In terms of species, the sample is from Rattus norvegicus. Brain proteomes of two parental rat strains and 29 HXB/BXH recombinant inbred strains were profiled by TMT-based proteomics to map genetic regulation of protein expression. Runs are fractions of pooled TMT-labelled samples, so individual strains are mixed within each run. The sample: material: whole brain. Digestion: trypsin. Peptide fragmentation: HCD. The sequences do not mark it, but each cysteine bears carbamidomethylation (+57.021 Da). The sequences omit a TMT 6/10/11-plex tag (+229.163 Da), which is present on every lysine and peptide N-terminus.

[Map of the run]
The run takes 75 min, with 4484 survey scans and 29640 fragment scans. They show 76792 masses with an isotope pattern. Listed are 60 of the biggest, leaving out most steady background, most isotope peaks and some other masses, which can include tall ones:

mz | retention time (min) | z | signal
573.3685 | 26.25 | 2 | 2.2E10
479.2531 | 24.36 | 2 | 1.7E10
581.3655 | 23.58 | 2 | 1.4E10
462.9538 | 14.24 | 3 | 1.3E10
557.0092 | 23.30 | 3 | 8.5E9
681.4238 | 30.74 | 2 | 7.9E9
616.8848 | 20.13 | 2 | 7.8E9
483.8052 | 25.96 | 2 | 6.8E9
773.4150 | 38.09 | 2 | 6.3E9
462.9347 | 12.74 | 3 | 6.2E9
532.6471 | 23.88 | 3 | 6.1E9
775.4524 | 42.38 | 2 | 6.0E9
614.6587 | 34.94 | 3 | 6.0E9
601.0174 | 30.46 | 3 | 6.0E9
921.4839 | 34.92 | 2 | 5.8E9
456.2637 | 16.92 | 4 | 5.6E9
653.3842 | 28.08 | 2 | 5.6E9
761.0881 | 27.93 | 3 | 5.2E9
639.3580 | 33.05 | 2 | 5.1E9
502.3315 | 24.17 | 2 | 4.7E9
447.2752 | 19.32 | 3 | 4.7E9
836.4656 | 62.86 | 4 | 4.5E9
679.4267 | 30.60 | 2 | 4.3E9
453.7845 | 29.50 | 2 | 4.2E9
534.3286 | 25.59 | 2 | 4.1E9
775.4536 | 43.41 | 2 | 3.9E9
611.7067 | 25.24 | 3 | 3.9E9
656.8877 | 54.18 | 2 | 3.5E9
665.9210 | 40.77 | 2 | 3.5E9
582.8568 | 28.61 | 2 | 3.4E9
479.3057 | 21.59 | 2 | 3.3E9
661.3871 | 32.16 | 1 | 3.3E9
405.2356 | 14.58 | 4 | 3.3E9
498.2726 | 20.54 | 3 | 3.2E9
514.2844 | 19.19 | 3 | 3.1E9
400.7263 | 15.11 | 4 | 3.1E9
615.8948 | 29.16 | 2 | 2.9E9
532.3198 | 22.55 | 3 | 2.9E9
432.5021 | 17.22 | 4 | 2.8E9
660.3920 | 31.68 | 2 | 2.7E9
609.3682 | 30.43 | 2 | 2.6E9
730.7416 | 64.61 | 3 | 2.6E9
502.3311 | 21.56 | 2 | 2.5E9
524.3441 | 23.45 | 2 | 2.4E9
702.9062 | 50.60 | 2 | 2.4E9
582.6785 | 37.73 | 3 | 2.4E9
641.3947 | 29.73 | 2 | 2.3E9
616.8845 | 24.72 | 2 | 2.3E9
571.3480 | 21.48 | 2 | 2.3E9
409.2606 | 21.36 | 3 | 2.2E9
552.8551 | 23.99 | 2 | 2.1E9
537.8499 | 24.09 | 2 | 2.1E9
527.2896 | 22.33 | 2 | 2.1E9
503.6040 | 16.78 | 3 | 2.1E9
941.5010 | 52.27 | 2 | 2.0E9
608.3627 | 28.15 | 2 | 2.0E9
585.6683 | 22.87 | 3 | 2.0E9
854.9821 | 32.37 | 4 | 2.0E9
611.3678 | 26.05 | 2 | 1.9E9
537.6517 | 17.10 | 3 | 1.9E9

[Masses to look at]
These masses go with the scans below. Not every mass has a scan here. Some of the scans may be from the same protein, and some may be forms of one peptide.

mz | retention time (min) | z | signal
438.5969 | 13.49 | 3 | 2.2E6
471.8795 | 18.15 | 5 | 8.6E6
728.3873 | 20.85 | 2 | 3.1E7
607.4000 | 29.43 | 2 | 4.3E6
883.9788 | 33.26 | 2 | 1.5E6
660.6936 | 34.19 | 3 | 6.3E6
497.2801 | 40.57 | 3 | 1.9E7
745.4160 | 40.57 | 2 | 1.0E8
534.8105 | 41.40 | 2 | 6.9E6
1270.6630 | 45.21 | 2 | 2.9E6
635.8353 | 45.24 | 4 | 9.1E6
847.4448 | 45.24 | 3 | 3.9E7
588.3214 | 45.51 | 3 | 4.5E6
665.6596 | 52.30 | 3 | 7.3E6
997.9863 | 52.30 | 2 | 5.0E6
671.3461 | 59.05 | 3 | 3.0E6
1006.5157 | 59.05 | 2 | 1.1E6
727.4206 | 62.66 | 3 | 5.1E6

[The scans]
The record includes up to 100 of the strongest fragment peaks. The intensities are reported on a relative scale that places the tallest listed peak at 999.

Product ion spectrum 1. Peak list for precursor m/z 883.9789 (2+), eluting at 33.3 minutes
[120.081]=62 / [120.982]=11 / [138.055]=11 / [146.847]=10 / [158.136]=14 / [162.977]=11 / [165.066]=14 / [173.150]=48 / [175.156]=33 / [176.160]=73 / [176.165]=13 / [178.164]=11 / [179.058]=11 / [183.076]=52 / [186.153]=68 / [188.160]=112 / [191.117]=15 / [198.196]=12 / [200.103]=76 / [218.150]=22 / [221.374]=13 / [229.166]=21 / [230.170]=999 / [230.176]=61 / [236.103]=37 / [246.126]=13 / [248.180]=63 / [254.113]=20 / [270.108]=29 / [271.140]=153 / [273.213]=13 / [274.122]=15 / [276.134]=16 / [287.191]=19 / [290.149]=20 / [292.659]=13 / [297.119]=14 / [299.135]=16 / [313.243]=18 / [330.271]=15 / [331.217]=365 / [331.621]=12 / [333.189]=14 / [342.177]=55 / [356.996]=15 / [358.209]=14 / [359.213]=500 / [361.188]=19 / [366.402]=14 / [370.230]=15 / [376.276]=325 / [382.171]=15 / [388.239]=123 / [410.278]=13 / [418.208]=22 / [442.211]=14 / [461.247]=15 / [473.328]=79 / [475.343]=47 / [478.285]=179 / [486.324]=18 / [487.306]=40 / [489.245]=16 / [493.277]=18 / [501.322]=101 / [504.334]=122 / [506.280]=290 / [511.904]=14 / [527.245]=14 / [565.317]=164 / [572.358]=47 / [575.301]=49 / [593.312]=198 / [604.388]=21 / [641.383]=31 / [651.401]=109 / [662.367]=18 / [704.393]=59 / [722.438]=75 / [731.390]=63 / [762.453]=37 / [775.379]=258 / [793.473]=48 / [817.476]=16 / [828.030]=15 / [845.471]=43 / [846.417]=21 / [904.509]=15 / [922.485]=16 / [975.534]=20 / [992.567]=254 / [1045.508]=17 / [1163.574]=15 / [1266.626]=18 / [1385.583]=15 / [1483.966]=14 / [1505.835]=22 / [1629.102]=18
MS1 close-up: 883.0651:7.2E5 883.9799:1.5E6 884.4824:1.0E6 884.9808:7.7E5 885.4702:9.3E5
Labelled peaks:
376.28: y_1
475.34: y_2
604.39: y_3
762.45: y_5
922.49: y_6
1266.63: y_9
331.22: b_1
388.24: b_2
501.32: b_3
572.36: b_4
845.47: b_6
1163.57: b_9
370.23: b_2-H2O
473.33: a_3
817.48: a_6
230.17: whole tag
Best hit: TGIACLCGTEVK
Estimated confidence: 0.99

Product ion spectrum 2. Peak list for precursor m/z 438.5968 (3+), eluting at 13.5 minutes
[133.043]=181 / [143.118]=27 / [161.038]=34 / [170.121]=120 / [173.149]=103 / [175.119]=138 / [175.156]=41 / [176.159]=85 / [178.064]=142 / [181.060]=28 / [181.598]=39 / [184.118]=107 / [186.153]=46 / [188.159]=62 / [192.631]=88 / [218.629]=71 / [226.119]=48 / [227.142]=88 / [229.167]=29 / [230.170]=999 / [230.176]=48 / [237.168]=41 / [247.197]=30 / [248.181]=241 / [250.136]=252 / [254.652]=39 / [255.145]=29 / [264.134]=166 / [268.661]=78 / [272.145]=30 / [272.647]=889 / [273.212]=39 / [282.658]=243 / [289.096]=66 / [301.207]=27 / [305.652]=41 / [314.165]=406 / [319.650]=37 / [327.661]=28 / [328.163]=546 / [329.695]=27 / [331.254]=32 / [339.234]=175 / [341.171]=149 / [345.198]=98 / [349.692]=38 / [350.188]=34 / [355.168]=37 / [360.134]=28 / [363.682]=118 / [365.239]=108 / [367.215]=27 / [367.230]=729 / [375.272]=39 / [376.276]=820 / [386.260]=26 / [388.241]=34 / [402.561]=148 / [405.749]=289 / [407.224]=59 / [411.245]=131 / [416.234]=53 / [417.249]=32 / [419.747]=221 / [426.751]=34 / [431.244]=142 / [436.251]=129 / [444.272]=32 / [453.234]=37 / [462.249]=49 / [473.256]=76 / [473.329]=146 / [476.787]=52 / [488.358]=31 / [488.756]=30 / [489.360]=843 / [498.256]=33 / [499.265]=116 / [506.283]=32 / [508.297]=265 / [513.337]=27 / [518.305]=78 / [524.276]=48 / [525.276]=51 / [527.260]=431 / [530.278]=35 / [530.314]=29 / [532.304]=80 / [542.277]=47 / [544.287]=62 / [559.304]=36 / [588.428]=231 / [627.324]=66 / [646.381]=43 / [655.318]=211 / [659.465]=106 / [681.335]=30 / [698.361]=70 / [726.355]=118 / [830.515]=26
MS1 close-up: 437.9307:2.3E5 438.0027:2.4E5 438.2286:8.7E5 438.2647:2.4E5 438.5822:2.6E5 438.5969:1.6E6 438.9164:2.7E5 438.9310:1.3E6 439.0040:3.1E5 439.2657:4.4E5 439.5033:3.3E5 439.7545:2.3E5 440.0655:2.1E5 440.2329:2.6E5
Labelled peaks:
376.28: y_1
489.36: y_2
588.43: y_3
659.47: y_4
367.23: b_1
184.12: b_1^2
527.26: b_2
264.13: b_2^2
655.32: b_3
328.16: b_3^2
726.36: b_4
363.68: b_4^2
319.65: b_3-NH3^2
355.17: b_4-NH3^2
339.23: a_1
499.27: a_2
627.32: a_3
698.36: a_4
360.13: int. CQA
133.04: imm(C(cam))
230.17: whole tag
Best hit: HCQAVLK
Estimated confidence: 0.99

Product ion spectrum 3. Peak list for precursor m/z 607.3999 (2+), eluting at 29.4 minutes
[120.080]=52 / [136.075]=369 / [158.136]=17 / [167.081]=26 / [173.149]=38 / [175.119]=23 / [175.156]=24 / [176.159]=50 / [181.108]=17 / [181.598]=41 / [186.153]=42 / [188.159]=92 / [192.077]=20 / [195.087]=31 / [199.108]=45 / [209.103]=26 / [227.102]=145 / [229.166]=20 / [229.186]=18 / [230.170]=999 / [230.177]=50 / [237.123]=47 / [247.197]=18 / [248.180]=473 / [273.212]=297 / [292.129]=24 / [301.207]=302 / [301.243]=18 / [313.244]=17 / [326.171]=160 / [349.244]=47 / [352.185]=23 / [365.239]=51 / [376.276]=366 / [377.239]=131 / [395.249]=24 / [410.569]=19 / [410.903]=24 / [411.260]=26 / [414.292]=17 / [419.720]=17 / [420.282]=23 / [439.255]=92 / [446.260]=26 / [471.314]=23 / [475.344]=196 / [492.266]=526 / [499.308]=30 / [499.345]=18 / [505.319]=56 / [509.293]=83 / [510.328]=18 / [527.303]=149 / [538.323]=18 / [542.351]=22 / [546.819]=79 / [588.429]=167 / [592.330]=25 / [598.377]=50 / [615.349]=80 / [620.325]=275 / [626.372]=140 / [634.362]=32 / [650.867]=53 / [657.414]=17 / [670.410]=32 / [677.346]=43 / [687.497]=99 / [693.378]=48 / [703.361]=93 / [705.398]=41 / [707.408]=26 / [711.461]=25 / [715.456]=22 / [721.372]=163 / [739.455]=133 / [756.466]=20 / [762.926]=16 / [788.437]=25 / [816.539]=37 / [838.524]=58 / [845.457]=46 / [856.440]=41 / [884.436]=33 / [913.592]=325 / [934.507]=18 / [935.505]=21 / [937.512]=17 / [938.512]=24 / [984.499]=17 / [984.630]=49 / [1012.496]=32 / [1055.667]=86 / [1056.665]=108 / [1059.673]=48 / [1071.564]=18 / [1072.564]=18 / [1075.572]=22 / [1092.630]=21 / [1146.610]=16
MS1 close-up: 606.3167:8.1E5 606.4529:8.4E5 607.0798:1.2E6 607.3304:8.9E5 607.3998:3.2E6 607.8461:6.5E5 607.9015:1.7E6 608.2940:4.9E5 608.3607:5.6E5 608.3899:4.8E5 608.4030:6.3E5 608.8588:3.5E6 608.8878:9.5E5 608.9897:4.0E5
Labelled peaks:
376.28: y_1
475.34: y_2
588.43: y_3
687.50: y_4
816.54: y_5
913.59: y_6
301.21: b_1
527.30: b_3
626.37: b_4
739.46: b_5
838.52: b_6
509.29: b_3-H2O
273.21: a_1
499.31: a_3
598.38: a_4
711.46: a_5
326.17: int. PEV
439.26: int. PEVL
538.32: int. PEVLV
230.17: whole tag
Best hit: APEVLVK
Estimated confidence: 0.99

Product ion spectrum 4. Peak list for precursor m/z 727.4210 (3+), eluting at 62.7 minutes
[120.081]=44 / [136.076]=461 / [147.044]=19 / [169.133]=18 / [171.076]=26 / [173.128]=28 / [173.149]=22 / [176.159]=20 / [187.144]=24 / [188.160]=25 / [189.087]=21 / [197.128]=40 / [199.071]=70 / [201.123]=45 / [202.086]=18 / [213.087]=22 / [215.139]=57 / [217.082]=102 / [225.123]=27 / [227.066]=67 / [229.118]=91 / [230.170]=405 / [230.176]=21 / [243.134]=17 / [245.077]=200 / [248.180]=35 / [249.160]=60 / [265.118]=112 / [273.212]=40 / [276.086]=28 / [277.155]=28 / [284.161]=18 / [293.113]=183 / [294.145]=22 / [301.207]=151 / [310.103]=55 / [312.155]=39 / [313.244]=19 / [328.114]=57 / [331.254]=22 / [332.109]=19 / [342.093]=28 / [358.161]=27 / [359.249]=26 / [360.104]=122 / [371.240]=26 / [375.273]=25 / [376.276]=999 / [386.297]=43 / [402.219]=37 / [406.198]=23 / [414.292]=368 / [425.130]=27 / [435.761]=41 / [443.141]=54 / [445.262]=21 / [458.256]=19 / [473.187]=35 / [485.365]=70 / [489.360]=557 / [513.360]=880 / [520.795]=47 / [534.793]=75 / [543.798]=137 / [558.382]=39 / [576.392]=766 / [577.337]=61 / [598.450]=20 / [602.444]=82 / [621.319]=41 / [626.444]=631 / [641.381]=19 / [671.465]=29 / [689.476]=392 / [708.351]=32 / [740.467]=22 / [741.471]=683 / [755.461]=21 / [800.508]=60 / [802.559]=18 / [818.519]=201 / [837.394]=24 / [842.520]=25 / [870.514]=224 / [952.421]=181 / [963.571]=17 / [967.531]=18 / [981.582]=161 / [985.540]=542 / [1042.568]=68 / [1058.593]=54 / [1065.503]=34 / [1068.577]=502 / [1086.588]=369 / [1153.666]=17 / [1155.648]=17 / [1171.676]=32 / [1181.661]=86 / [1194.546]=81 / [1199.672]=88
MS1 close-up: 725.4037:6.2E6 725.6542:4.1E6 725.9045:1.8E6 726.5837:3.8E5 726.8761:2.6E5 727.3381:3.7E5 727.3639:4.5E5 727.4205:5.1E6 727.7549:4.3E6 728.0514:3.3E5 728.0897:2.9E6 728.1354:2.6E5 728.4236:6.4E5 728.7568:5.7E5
Labelled peaks:
376.28: y_1
489.36: y_2
576.39: y_3
689.48: y_4
818.52: y_5
981.58: y_6
301.21: b_1
414.29: b_2
513.36: b_3
626.44: b_4
741.47: b_5
870.51: b_6
985.54: b_7
1086.59: b_8
1199.67: b_9
359.25: y_1-NH3
558.38: y_3-H2O
671.47: y_4-H2O
800.51: y_5-H2O
963.57: y_6-H2O
967.53: b_7-H2O
1068.58: b_8-H2O
1181.66: b_9-H2O
273.21: a_1
386.30: a_2
485.37: a_3
598.45: a_4
842.52: a_6
1058.59: a_8
1171.68: a_9
173.13: int. LS-CO
187.14: int. TL-CO
189.09: int. DT-CO
197.13: int. TL-H2O
199.07: int. DT-H2O
201.12: int. LS
215.14: int. TL
217.08: int. DT
225.12: int. EL-H2O
227.07: int. DE-H2O
229.12: int. ID
243.13: int. EL
245.08: int. DE
249.16: int. LY-CO
265.12: int. YE-CO
277.16: int. LY
293.11: int. YE
342.09: int. DED-H2O
358.16: int. IDE
360.10: int. DED
406.20: int. LYE
473.19: int. IDED
136.08: imm(Y)
230.17: whole tag
Best hit: ALVIDEDTLYELSLK
Estimated confidence: 0.99

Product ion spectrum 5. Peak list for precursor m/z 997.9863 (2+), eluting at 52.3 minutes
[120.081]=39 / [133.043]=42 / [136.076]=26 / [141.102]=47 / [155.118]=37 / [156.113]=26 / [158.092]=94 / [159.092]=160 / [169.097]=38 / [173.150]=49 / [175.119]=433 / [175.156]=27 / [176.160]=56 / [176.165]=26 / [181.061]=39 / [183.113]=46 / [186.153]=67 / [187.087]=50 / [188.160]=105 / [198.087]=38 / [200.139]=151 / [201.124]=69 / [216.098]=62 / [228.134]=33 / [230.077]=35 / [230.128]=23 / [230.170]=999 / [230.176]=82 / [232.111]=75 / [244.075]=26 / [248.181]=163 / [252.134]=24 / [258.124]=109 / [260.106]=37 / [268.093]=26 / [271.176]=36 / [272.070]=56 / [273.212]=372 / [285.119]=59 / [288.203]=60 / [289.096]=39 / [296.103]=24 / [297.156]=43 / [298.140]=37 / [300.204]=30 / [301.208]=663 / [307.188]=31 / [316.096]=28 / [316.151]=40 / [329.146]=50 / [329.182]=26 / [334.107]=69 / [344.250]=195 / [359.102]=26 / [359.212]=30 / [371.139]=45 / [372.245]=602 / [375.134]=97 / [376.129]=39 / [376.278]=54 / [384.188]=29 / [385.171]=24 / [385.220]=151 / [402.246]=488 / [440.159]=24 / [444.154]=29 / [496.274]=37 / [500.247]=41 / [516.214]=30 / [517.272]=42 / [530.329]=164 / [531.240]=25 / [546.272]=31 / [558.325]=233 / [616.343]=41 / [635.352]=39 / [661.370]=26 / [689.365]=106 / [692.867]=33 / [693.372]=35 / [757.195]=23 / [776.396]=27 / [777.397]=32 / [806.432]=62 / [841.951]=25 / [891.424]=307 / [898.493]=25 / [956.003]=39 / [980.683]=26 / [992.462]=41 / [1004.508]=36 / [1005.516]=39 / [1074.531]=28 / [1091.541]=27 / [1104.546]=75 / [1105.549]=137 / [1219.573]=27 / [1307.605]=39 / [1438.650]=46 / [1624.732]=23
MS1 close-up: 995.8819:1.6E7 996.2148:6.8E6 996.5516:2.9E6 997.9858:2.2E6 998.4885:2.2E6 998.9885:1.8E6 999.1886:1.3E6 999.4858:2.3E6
Labelled peaks:
175.12: y_1
288.20: y_2
402.25: y_3
517.27: y_4
616.34: y_5
1104.55: y_9
1219.57: y_10
301.21: b_1
372.25: b_2
558.33: b_3
689.37: b_4
776.40: b_5
891.42: b_6
1004.51: b_7
1091.54: b_8
158.09: y_1-NH3
271.18: y_2-NH3
385.22: y_3-NH3
500.25: y_4-NH3
273.21: a_1
344.25: a_2
530.33: a_3
661.37: a_4
183.11: int. IS-H2O
198.09: int. SQ-H2O
200.14: int. NI-CO
201.12: int. IS
216.10: int. SQ
228.13: int. NI
230.08: int. DN
230.13: int. AW-CO
232.11: int. CV-CO
258.12: int. AW
260.11: int. CV
289.10: int. QC
298.14: int. SDI-H2O
316.10: int. MSD-H2O
316.15: int. SDI
329.15: int. VDN
329.18: int. ISQ
334.11: int. MSD
375.13: int. CVD
376.13: int. SQC
133.04: imm(C(cam))
159.09: imm(W)
230.17: whole tag
1005.52: b_7+i
Best hit: AAWMSDISQCVDNIR
Estimated confidence: 0.99

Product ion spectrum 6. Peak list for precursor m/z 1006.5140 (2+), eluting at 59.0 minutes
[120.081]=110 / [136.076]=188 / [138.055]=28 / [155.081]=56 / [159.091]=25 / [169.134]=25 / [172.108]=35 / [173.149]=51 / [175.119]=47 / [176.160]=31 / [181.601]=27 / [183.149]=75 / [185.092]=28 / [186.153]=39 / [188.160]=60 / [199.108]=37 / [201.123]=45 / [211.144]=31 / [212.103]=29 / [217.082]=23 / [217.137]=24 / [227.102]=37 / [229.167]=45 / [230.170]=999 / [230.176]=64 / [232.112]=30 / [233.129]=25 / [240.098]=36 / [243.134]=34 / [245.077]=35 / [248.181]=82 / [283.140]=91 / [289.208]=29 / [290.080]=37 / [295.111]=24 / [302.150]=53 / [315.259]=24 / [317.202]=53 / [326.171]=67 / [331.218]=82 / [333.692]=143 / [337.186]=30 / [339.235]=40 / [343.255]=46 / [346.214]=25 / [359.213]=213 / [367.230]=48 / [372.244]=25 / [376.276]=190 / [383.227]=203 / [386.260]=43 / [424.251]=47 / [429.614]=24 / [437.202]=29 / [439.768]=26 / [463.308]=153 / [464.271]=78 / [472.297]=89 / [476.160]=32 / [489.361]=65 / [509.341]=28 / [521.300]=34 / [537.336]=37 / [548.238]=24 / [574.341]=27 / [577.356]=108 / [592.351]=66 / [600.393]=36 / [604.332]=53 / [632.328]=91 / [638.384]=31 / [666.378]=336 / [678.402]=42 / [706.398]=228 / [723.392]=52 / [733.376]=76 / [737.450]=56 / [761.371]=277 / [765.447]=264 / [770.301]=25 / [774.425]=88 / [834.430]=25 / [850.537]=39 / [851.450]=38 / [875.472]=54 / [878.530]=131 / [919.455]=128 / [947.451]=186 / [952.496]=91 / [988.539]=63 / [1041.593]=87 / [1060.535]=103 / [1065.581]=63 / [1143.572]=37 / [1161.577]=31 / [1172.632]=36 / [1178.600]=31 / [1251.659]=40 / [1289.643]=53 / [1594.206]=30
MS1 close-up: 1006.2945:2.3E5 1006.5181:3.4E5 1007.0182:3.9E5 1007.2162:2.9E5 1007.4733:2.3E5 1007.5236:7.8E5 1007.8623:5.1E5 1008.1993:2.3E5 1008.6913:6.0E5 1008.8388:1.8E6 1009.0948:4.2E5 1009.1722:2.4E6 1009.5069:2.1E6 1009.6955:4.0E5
Labelled peaks:
376.28: y_1
463.31: y_2
592.35: y_3
723.39: y_4
851.45: y_5
952.50: y_6
1065.58: y_7
1251.66: y_8
359.21: b_1
472.30: b_2
632.33: b_3
761.37: b_4
947.45: b_5
1060.54: b_6
1161.58: b_7
1289.64: b_8
574.34: y_3-H2O
834.43: y_5-NH3
1143.57: b_7-H2O
331.22: a_1
604.33: a_3
733.38: a_4
919.46: a_5
476.16: int. CEW
159.09: imm(W)
230.17: whole tag
Best hit: ELCEWLTQMESK
Estimated confidence: 0.99

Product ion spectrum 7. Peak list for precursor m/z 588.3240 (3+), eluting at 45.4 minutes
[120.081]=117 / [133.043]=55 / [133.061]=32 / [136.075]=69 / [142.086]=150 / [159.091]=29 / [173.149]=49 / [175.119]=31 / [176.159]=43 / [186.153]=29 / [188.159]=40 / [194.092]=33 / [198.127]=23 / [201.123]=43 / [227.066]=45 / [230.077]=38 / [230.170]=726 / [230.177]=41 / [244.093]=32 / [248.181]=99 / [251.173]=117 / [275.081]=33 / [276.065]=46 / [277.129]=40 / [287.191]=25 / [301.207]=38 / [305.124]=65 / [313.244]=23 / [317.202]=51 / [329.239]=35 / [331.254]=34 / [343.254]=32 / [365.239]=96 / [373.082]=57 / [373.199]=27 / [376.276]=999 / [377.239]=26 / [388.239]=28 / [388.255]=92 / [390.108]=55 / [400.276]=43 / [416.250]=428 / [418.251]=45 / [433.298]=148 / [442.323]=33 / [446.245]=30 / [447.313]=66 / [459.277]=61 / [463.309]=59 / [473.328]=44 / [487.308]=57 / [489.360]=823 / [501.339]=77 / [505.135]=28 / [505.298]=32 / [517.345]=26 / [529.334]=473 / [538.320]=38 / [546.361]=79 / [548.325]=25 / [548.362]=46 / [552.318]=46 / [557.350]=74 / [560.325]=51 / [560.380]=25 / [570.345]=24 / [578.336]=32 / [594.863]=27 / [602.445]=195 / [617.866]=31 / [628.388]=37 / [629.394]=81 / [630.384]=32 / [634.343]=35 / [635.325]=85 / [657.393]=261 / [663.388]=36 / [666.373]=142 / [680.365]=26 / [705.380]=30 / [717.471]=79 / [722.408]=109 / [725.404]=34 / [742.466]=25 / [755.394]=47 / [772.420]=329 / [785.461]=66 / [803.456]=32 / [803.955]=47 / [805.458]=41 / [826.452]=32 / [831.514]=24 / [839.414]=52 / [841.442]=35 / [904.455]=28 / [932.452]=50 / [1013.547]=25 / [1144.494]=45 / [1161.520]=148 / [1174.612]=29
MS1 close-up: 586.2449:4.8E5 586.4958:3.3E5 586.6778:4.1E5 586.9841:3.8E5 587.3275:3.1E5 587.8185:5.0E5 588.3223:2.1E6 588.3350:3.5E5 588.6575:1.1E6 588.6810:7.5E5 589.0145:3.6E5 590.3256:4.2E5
Labelled peaks:
376.28: y_1
489.36: y_2
602.45: y_3
717.47: y_4
831.51: y_5
416.25: b_1
529.33: b_2
657.39: b_3
772.42: b_4
932.45: b_5
1161.52: b_7
755.39: b_4-NH3
1144.49: b_7-NH3
388.26: a_1
501.34: a_2
629.39: a_3
904.46: a_5
230.08: int. ND
244.09: int. QD
275.08: int. CN
276.07: int. DC
390.11: int. DCN
505.14: int. DCND
133.04: imm(C(cam))
159.09: imm(W)
230.17: whole tag
Best hit: WIQDCNDLLK
Estimated confidence: 0.99

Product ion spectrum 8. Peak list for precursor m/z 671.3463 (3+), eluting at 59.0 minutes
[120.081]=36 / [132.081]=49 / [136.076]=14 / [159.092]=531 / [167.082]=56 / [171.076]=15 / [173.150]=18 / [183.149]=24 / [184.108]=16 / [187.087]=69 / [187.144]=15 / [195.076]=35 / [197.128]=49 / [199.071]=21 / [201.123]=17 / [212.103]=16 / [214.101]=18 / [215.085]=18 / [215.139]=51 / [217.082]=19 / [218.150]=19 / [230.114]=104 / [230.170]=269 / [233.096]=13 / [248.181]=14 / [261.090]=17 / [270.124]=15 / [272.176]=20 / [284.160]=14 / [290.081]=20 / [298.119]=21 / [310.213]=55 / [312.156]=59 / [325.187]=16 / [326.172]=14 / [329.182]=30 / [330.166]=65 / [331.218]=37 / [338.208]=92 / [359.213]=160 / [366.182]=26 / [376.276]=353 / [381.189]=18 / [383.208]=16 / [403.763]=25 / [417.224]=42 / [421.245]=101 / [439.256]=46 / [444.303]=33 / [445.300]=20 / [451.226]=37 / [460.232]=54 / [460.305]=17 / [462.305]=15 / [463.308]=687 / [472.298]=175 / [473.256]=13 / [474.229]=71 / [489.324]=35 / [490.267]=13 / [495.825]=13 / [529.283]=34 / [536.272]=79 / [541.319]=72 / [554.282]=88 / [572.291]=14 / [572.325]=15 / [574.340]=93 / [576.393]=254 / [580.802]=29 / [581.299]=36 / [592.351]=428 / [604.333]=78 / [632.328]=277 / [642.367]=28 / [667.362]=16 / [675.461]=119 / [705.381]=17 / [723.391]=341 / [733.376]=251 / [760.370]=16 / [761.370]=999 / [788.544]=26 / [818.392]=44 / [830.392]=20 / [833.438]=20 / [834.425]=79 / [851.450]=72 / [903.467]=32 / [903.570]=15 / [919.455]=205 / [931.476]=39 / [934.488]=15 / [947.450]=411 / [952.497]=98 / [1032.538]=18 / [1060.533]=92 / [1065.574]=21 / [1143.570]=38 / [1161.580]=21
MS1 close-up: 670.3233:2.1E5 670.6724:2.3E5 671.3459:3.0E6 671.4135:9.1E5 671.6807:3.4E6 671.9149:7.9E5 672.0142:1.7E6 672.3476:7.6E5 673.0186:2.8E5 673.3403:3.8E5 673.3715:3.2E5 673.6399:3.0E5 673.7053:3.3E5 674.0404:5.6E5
The same neutral mass as scan 6, at another charge and at about the same time. Recurring here: that scan's b_7, y_1, y_2, y_3, y_4, y_5, y_6 and y_7.
Labelled peaks:
376.28: y_1
463.31: y_2
592.35: y_3
723.39: y_4
851.45: y_5
952.50: y_6
1065.57: y_7
359.21: b_1
472.30: b_2
632.33: b_3
761.37: b_4
947.45: b_5
1060.53: b_6
1161.58: b_7
445.30: y_2-H2O
574.34: y_3-H2O
705.38: y_4-H2O
833.44: y_5-H2O
834.43: y_5-NH3
417.22: y_5-H2O^2
934.49: y_6-H2O
1143.57: b_7-H2O
331.22: a_1
444.30: a_2
604.33: a_3
733.38: a_4
919.46: a_5
1032.54: a_6
187.14: int. LT-CO
197.13: int. LT-H2O
199.07: int. ES-H2O
212.10: int. TQ-H2O
215.14: int. LT
217.08: int. ES
230.11: int. TQ
233.10: int. ME-CO
261.09: int. ME
290.08: int. CE
159.09: imm(W)
230.17: whole tag
Best hit: ELCEWLTQMESK
Estimated confidence: 0.99

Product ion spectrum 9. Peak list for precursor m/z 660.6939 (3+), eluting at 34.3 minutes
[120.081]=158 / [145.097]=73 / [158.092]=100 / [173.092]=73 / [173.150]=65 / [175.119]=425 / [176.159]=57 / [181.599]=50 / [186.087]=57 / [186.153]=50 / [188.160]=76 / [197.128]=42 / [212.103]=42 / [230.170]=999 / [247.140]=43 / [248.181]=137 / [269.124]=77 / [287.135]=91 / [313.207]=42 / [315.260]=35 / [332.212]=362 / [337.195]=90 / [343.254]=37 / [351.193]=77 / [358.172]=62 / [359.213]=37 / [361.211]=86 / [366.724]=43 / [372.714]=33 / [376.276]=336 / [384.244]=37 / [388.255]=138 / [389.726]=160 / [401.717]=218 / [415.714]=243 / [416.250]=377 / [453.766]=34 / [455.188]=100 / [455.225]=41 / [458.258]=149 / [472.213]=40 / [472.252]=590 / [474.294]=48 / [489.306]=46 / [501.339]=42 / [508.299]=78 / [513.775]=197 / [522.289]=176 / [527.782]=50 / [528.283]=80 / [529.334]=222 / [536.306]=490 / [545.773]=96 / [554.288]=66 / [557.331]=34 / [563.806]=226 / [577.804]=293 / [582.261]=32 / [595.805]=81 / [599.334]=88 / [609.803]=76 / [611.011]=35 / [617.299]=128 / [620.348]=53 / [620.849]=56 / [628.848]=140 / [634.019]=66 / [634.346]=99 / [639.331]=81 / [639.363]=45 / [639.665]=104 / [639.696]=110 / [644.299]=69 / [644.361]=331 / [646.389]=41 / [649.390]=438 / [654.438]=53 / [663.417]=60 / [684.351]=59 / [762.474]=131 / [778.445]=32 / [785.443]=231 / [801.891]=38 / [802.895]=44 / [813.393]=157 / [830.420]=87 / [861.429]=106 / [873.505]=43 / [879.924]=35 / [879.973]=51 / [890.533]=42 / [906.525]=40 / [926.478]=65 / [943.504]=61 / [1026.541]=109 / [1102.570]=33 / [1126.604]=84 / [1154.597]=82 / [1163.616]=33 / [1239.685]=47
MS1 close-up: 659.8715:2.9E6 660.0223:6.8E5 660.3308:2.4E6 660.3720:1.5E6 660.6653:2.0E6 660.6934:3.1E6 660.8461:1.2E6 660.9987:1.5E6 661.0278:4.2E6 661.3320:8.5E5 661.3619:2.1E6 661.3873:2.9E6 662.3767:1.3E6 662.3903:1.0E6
Labelled peaks:
376.28: y_1
536.31: y_2
649.39: y_3
762.47: y_4
890.53: y_5
359.21: b_1
351.19: b_4^2
830.42: b_5
415.71: b_5^2
943.50: b_6
472.25: b_6^2
545.77: b_7^2
609.80: b_8^2
802.90: b_11^2
873.51: y_5-NH3
684.35: b_4-NH3
813.39: b_5-NH3
926.48: b_6-NH3
1026.54: b_7-CH4SO
1154.60: b_8-CH4SO
639.36: precursor-CH4SO^3
472.21: int. RGEE
230.17: whole tag
Best hit: ERGEELM(ox)QILCK
Estimated confidence: 0.99

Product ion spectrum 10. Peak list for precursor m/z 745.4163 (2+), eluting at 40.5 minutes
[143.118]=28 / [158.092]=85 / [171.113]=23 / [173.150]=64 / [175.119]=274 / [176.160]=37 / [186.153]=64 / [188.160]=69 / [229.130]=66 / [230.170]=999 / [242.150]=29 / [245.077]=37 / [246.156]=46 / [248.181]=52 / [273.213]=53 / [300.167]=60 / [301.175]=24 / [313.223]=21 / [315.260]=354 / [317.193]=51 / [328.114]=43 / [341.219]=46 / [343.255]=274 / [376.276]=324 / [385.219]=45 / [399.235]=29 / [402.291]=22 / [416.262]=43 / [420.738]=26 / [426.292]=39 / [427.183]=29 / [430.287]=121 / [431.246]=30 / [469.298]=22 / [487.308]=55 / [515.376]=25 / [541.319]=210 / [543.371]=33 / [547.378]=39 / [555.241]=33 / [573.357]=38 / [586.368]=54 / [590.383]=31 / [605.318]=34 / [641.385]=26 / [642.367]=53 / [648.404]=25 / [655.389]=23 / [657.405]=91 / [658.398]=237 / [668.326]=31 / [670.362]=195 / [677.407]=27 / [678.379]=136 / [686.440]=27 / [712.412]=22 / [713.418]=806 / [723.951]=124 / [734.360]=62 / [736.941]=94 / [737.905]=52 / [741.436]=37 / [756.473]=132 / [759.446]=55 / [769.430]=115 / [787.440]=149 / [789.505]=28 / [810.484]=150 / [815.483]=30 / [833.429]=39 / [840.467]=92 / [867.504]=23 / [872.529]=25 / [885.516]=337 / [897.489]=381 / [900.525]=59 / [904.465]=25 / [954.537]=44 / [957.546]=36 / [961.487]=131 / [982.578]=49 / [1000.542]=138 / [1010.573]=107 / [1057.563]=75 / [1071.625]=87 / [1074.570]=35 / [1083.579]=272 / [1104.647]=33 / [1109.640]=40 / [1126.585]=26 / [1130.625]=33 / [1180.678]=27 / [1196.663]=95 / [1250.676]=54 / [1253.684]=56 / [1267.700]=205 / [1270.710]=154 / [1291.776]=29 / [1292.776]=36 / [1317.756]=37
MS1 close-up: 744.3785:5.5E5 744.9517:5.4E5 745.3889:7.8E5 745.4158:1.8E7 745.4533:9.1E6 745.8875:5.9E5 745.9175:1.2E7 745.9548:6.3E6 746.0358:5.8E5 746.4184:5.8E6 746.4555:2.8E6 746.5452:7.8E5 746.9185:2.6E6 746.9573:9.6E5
Labelled peaks:
175.12: y_1
246.16: y_2
317.19: y_3
416.26: y_4
586.37: y_6
657.41: y_7
756.47: y_8
885.52: y_9
1000.54: y_10
343.26: b_1
605.32: b_3
734.36: b_4
833.43: b_5
904.47: b_6
961.49: b_7
1074.57: b_8
158.09: y_1-NH3
229.13: y_2-NH3
300.17: y_3-NH3
399.24: y_4-NH3
867.50: y_9-H2O
1083.58: y_11-CH4SO
426.29: b_2-CH4SO
541.32: b_3-CH4SO
670.36: b_4-CH4SO
769.43: b_5-CH4SO
840.47: b_6-CH4SO
897.49: b_7-CH4SO
1010.57: b_8-CH4SO
1109.64: b_9-CH4SO
1180.68: b_10-CH4SO
315.26: a_1
713.42: precursor-CH4SO^2
242.15: int. AGI
341.22: int. VAGI
230.17: whole tag
Best hit: LM(ox)DEVAGIVAAR
Estimated confidence: 0.99

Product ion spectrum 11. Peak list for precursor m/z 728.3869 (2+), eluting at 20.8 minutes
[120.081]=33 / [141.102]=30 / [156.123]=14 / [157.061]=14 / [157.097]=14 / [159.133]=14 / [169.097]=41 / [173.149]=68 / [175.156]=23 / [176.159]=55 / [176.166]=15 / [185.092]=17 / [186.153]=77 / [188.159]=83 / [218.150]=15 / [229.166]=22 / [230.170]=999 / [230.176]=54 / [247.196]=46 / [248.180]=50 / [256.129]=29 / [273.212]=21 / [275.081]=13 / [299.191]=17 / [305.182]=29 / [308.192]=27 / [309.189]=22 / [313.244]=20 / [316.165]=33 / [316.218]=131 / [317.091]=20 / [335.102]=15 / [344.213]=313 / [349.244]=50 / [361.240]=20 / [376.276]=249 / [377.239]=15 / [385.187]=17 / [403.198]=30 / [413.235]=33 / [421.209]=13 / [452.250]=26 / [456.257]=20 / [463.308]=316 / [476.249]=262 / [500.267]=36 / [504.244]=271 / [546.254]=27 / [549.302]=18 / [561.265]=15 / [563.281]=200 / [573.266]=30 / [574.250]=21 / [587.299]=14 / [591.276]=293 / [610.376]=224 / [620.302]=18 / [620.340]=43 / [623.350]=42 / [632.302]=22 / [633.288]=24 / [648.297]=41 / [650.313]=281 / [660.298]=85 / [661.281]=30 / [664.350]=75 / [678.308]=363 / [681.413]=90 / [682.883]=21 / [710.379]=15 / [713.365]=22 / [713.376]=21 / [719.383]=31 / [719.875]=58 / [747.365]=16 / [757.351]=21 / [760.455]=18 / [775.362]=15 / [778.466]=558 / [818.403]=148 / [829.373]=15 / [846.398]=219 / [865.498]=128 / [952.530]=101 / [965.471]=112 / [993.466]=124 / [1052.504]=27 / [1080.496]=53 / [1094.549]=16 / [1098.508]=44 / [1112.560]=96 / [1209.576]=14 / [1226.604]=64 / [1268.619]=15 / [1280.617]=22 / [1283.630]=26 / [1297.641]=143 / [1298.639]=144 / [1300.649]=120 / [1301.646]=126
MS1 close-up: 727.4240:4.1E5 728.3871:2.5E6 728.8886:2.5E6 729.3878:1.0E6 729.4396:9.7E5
Labelled peaks:
376.28: y_1
463.31: y_2
610.38: y_3
681.41: y_4
778.47: y_5
865.50: y_6
952.53: y_7
1112.56: y_8
344.21: b_1
504.24: b_2
591.28: b_3
678.31: b_4
775.36: b_5
846.40: b_6
993.47: b_7
1080.50: b_8
760.46: y_5-H2O
1094.55: y_8-H2O
573.27: b_3-H2O
574.25: b_3-NH3
660.30: b_4-H2O
661.28: b_4-NH3
757.35: b_5-H2O
829.37: b_6-NH3
316.22: a_1
476.25: a_2
563.28: a_3
650.31: a_4
747.37: a_5
818.40: a_6
965.47: a_7
1052.50: a_8
719.38: precursor-H2O^2
719.88: precursor-NH3^2
141.10: int. PA-CO
157.10: int. SP-CO
169.10: int. PA
185.09: int. SP
256.13: int. SPA
316.17: int. PAF
317.09: int. CSS-H2O
335.10: int. CSS
403.20: int. SPAF
120.08: imm(F)
230.17: whole tag
Best hit: NCSSPAFSK
Estimated confidence: 0.99

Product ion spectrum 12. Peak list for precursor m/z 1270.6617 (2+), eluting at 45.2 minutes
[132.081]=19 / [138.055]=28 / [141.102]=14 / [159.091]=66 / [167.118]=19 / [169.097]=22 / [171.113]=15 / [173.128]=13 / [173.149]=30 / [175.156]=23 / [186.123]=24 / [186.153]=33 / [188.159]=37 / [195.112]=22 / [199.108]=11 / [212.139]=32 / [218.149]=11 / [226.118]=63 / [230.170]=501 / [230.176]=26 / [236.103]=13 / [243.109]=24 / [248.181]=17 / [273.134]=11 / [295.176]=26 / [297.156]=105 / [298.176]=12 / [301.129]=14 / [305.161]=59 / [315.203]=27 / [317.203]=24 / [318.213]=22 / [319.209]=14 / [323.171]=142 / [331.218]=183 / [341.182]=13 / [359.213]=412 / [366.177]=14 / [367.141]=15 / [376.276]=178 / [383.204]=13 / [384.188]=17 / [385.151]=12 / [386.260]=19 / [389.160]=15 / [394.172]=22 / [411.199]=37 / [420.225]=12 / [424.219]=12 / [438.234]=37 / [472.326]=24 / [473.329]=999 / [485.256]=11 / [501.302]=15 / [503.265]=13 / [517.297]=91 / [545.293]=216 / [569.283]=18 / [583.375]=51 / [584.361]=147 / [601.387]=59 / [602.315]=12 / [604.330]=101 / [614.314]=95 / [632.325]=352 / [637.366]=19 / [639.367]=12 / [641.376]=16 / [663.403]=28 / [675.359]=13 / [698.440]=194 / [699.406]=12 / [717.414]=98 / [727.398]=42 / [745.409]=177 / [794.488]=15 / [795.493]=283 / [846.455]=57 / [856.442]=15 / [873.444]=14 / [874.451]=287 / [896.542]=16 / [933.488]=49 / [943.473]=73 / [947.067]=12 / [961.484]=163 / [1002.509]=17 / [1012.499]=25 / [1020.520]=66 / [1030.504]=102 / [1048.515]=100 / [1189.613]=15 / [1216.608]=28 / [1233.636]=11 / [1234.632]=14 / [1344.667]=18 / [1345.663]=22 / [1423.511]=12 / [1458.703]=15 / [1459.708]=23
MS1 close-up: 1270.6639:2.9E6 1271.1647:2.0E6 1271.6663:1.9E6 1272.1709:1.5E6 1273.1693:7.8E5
Labelled peaks:
376.28: y_1
473.33: y_2
601.39: y_3
698.44: y_4
795.49: y_5
896.54: y_6
359.21: b_1
545.29: b_2
632.33: b_3
745.41: b_4
874.45: b_5
961.48: b_6
1048.52: b_7
1216.61: b_9
1344.67: b_10
1458.70: b_11
583.38: y_3-H2O
584.36: y_3-NH3
614.31: b_3-H2O
727.40: b_4-H2O
856.44: b_5-H2O
943.47: b_6-H2O
1030.50: b_7-H2O
331.22: a_1
517.30: a_2
604.33: a_3
717.41: a_4
846.46: a_5
933.49: a_6
1020.52: a_7
141.10: int. PA-CO
167.12: int. PP-CO
169.10: int. PA
171.11: int. TP-CO
195.11: int. PP
199.11: int. TP
226.12: int. PQ
243.11: int. QN
273.13: int. NW-CO
297.16: int. PAQ
301.13: int. NW
323.17: int. PPQ
384.19: int. SPAQ
411.20: int. PAQN
420.23: int. PPQP
424.22: int. TPPQ
159.09: imm(W)
230.17: whole tag
1345.66: b_10+i
1459.71: b_11+i
Best hit: EWSLESSPAQNWTPPQPK
Estimated confidence: 0.99

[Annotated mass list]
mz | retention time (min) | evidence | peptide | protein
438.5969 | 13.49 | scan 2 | HCQAVLK | Zbtb11
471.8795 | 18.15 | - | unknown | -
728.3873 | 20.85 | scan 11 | NCSSPAFSK | Cpne1
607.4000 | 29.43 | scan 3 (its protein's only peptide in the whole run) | APEVLVK | Ppp1r10 (rests on one peptide)
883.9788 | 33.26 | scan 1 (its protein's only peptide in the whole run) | TGIACLCGTEVK | Drp2 (rests on one peptide)
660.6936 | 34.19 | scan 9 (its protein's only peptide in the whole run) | ERGEELM(ox)QILCK | Cd34 (rests on one peptide)
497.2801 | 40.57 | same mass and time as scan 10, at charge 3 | LM(ox)DEVAGIVAAR | Acot7
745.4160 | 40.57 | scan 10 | LM(ox)DEVAGIVAAR | Acot7
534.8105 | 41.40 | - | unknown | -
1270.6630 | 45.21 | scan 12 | EWSLESSPAQNWTPPQPK | Arfgap1
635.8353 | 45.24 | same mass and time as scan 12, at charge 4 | EWSLESSPAQNWTPPQPK | Arfgap1
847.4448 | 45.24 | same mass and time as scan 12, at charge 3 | EWSLESSPAQNWTPPQPK | Arfgap1
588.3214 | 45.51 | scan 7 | WIQDCNDLLK | Syne1
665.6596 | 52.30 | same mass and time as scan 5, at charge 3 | AAWMSDISQCVDNIR | Rasgrf2
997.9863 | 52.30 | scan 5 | AAWMSDISQCVDNIR | Rasgrf2
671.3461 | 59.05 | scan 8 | ELCEWLTQMESK | Syne1
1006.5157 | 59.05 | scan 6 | ELCEWLTQMESK | Syne1
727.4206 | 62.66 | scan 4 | ALVIDEDTLYELSLK | Rasgrf2

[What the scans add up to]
- Scans 4 and 5: 2 peptides of Ras-specific guanine nucleotide-releasing factor 2 (Rasgrf2, Q99JE4). These scans cover residues 577-591 and 1169-1183 of its 1190 residues.
- Scans 6, 7 and 8: 2 peptides of Spectrin repeat containing nuclear envelope protein 1 (Syne1, A0ABK0LEP2). These scans cover residues 7285-7294 and 7794-7805 of its 8820 residues.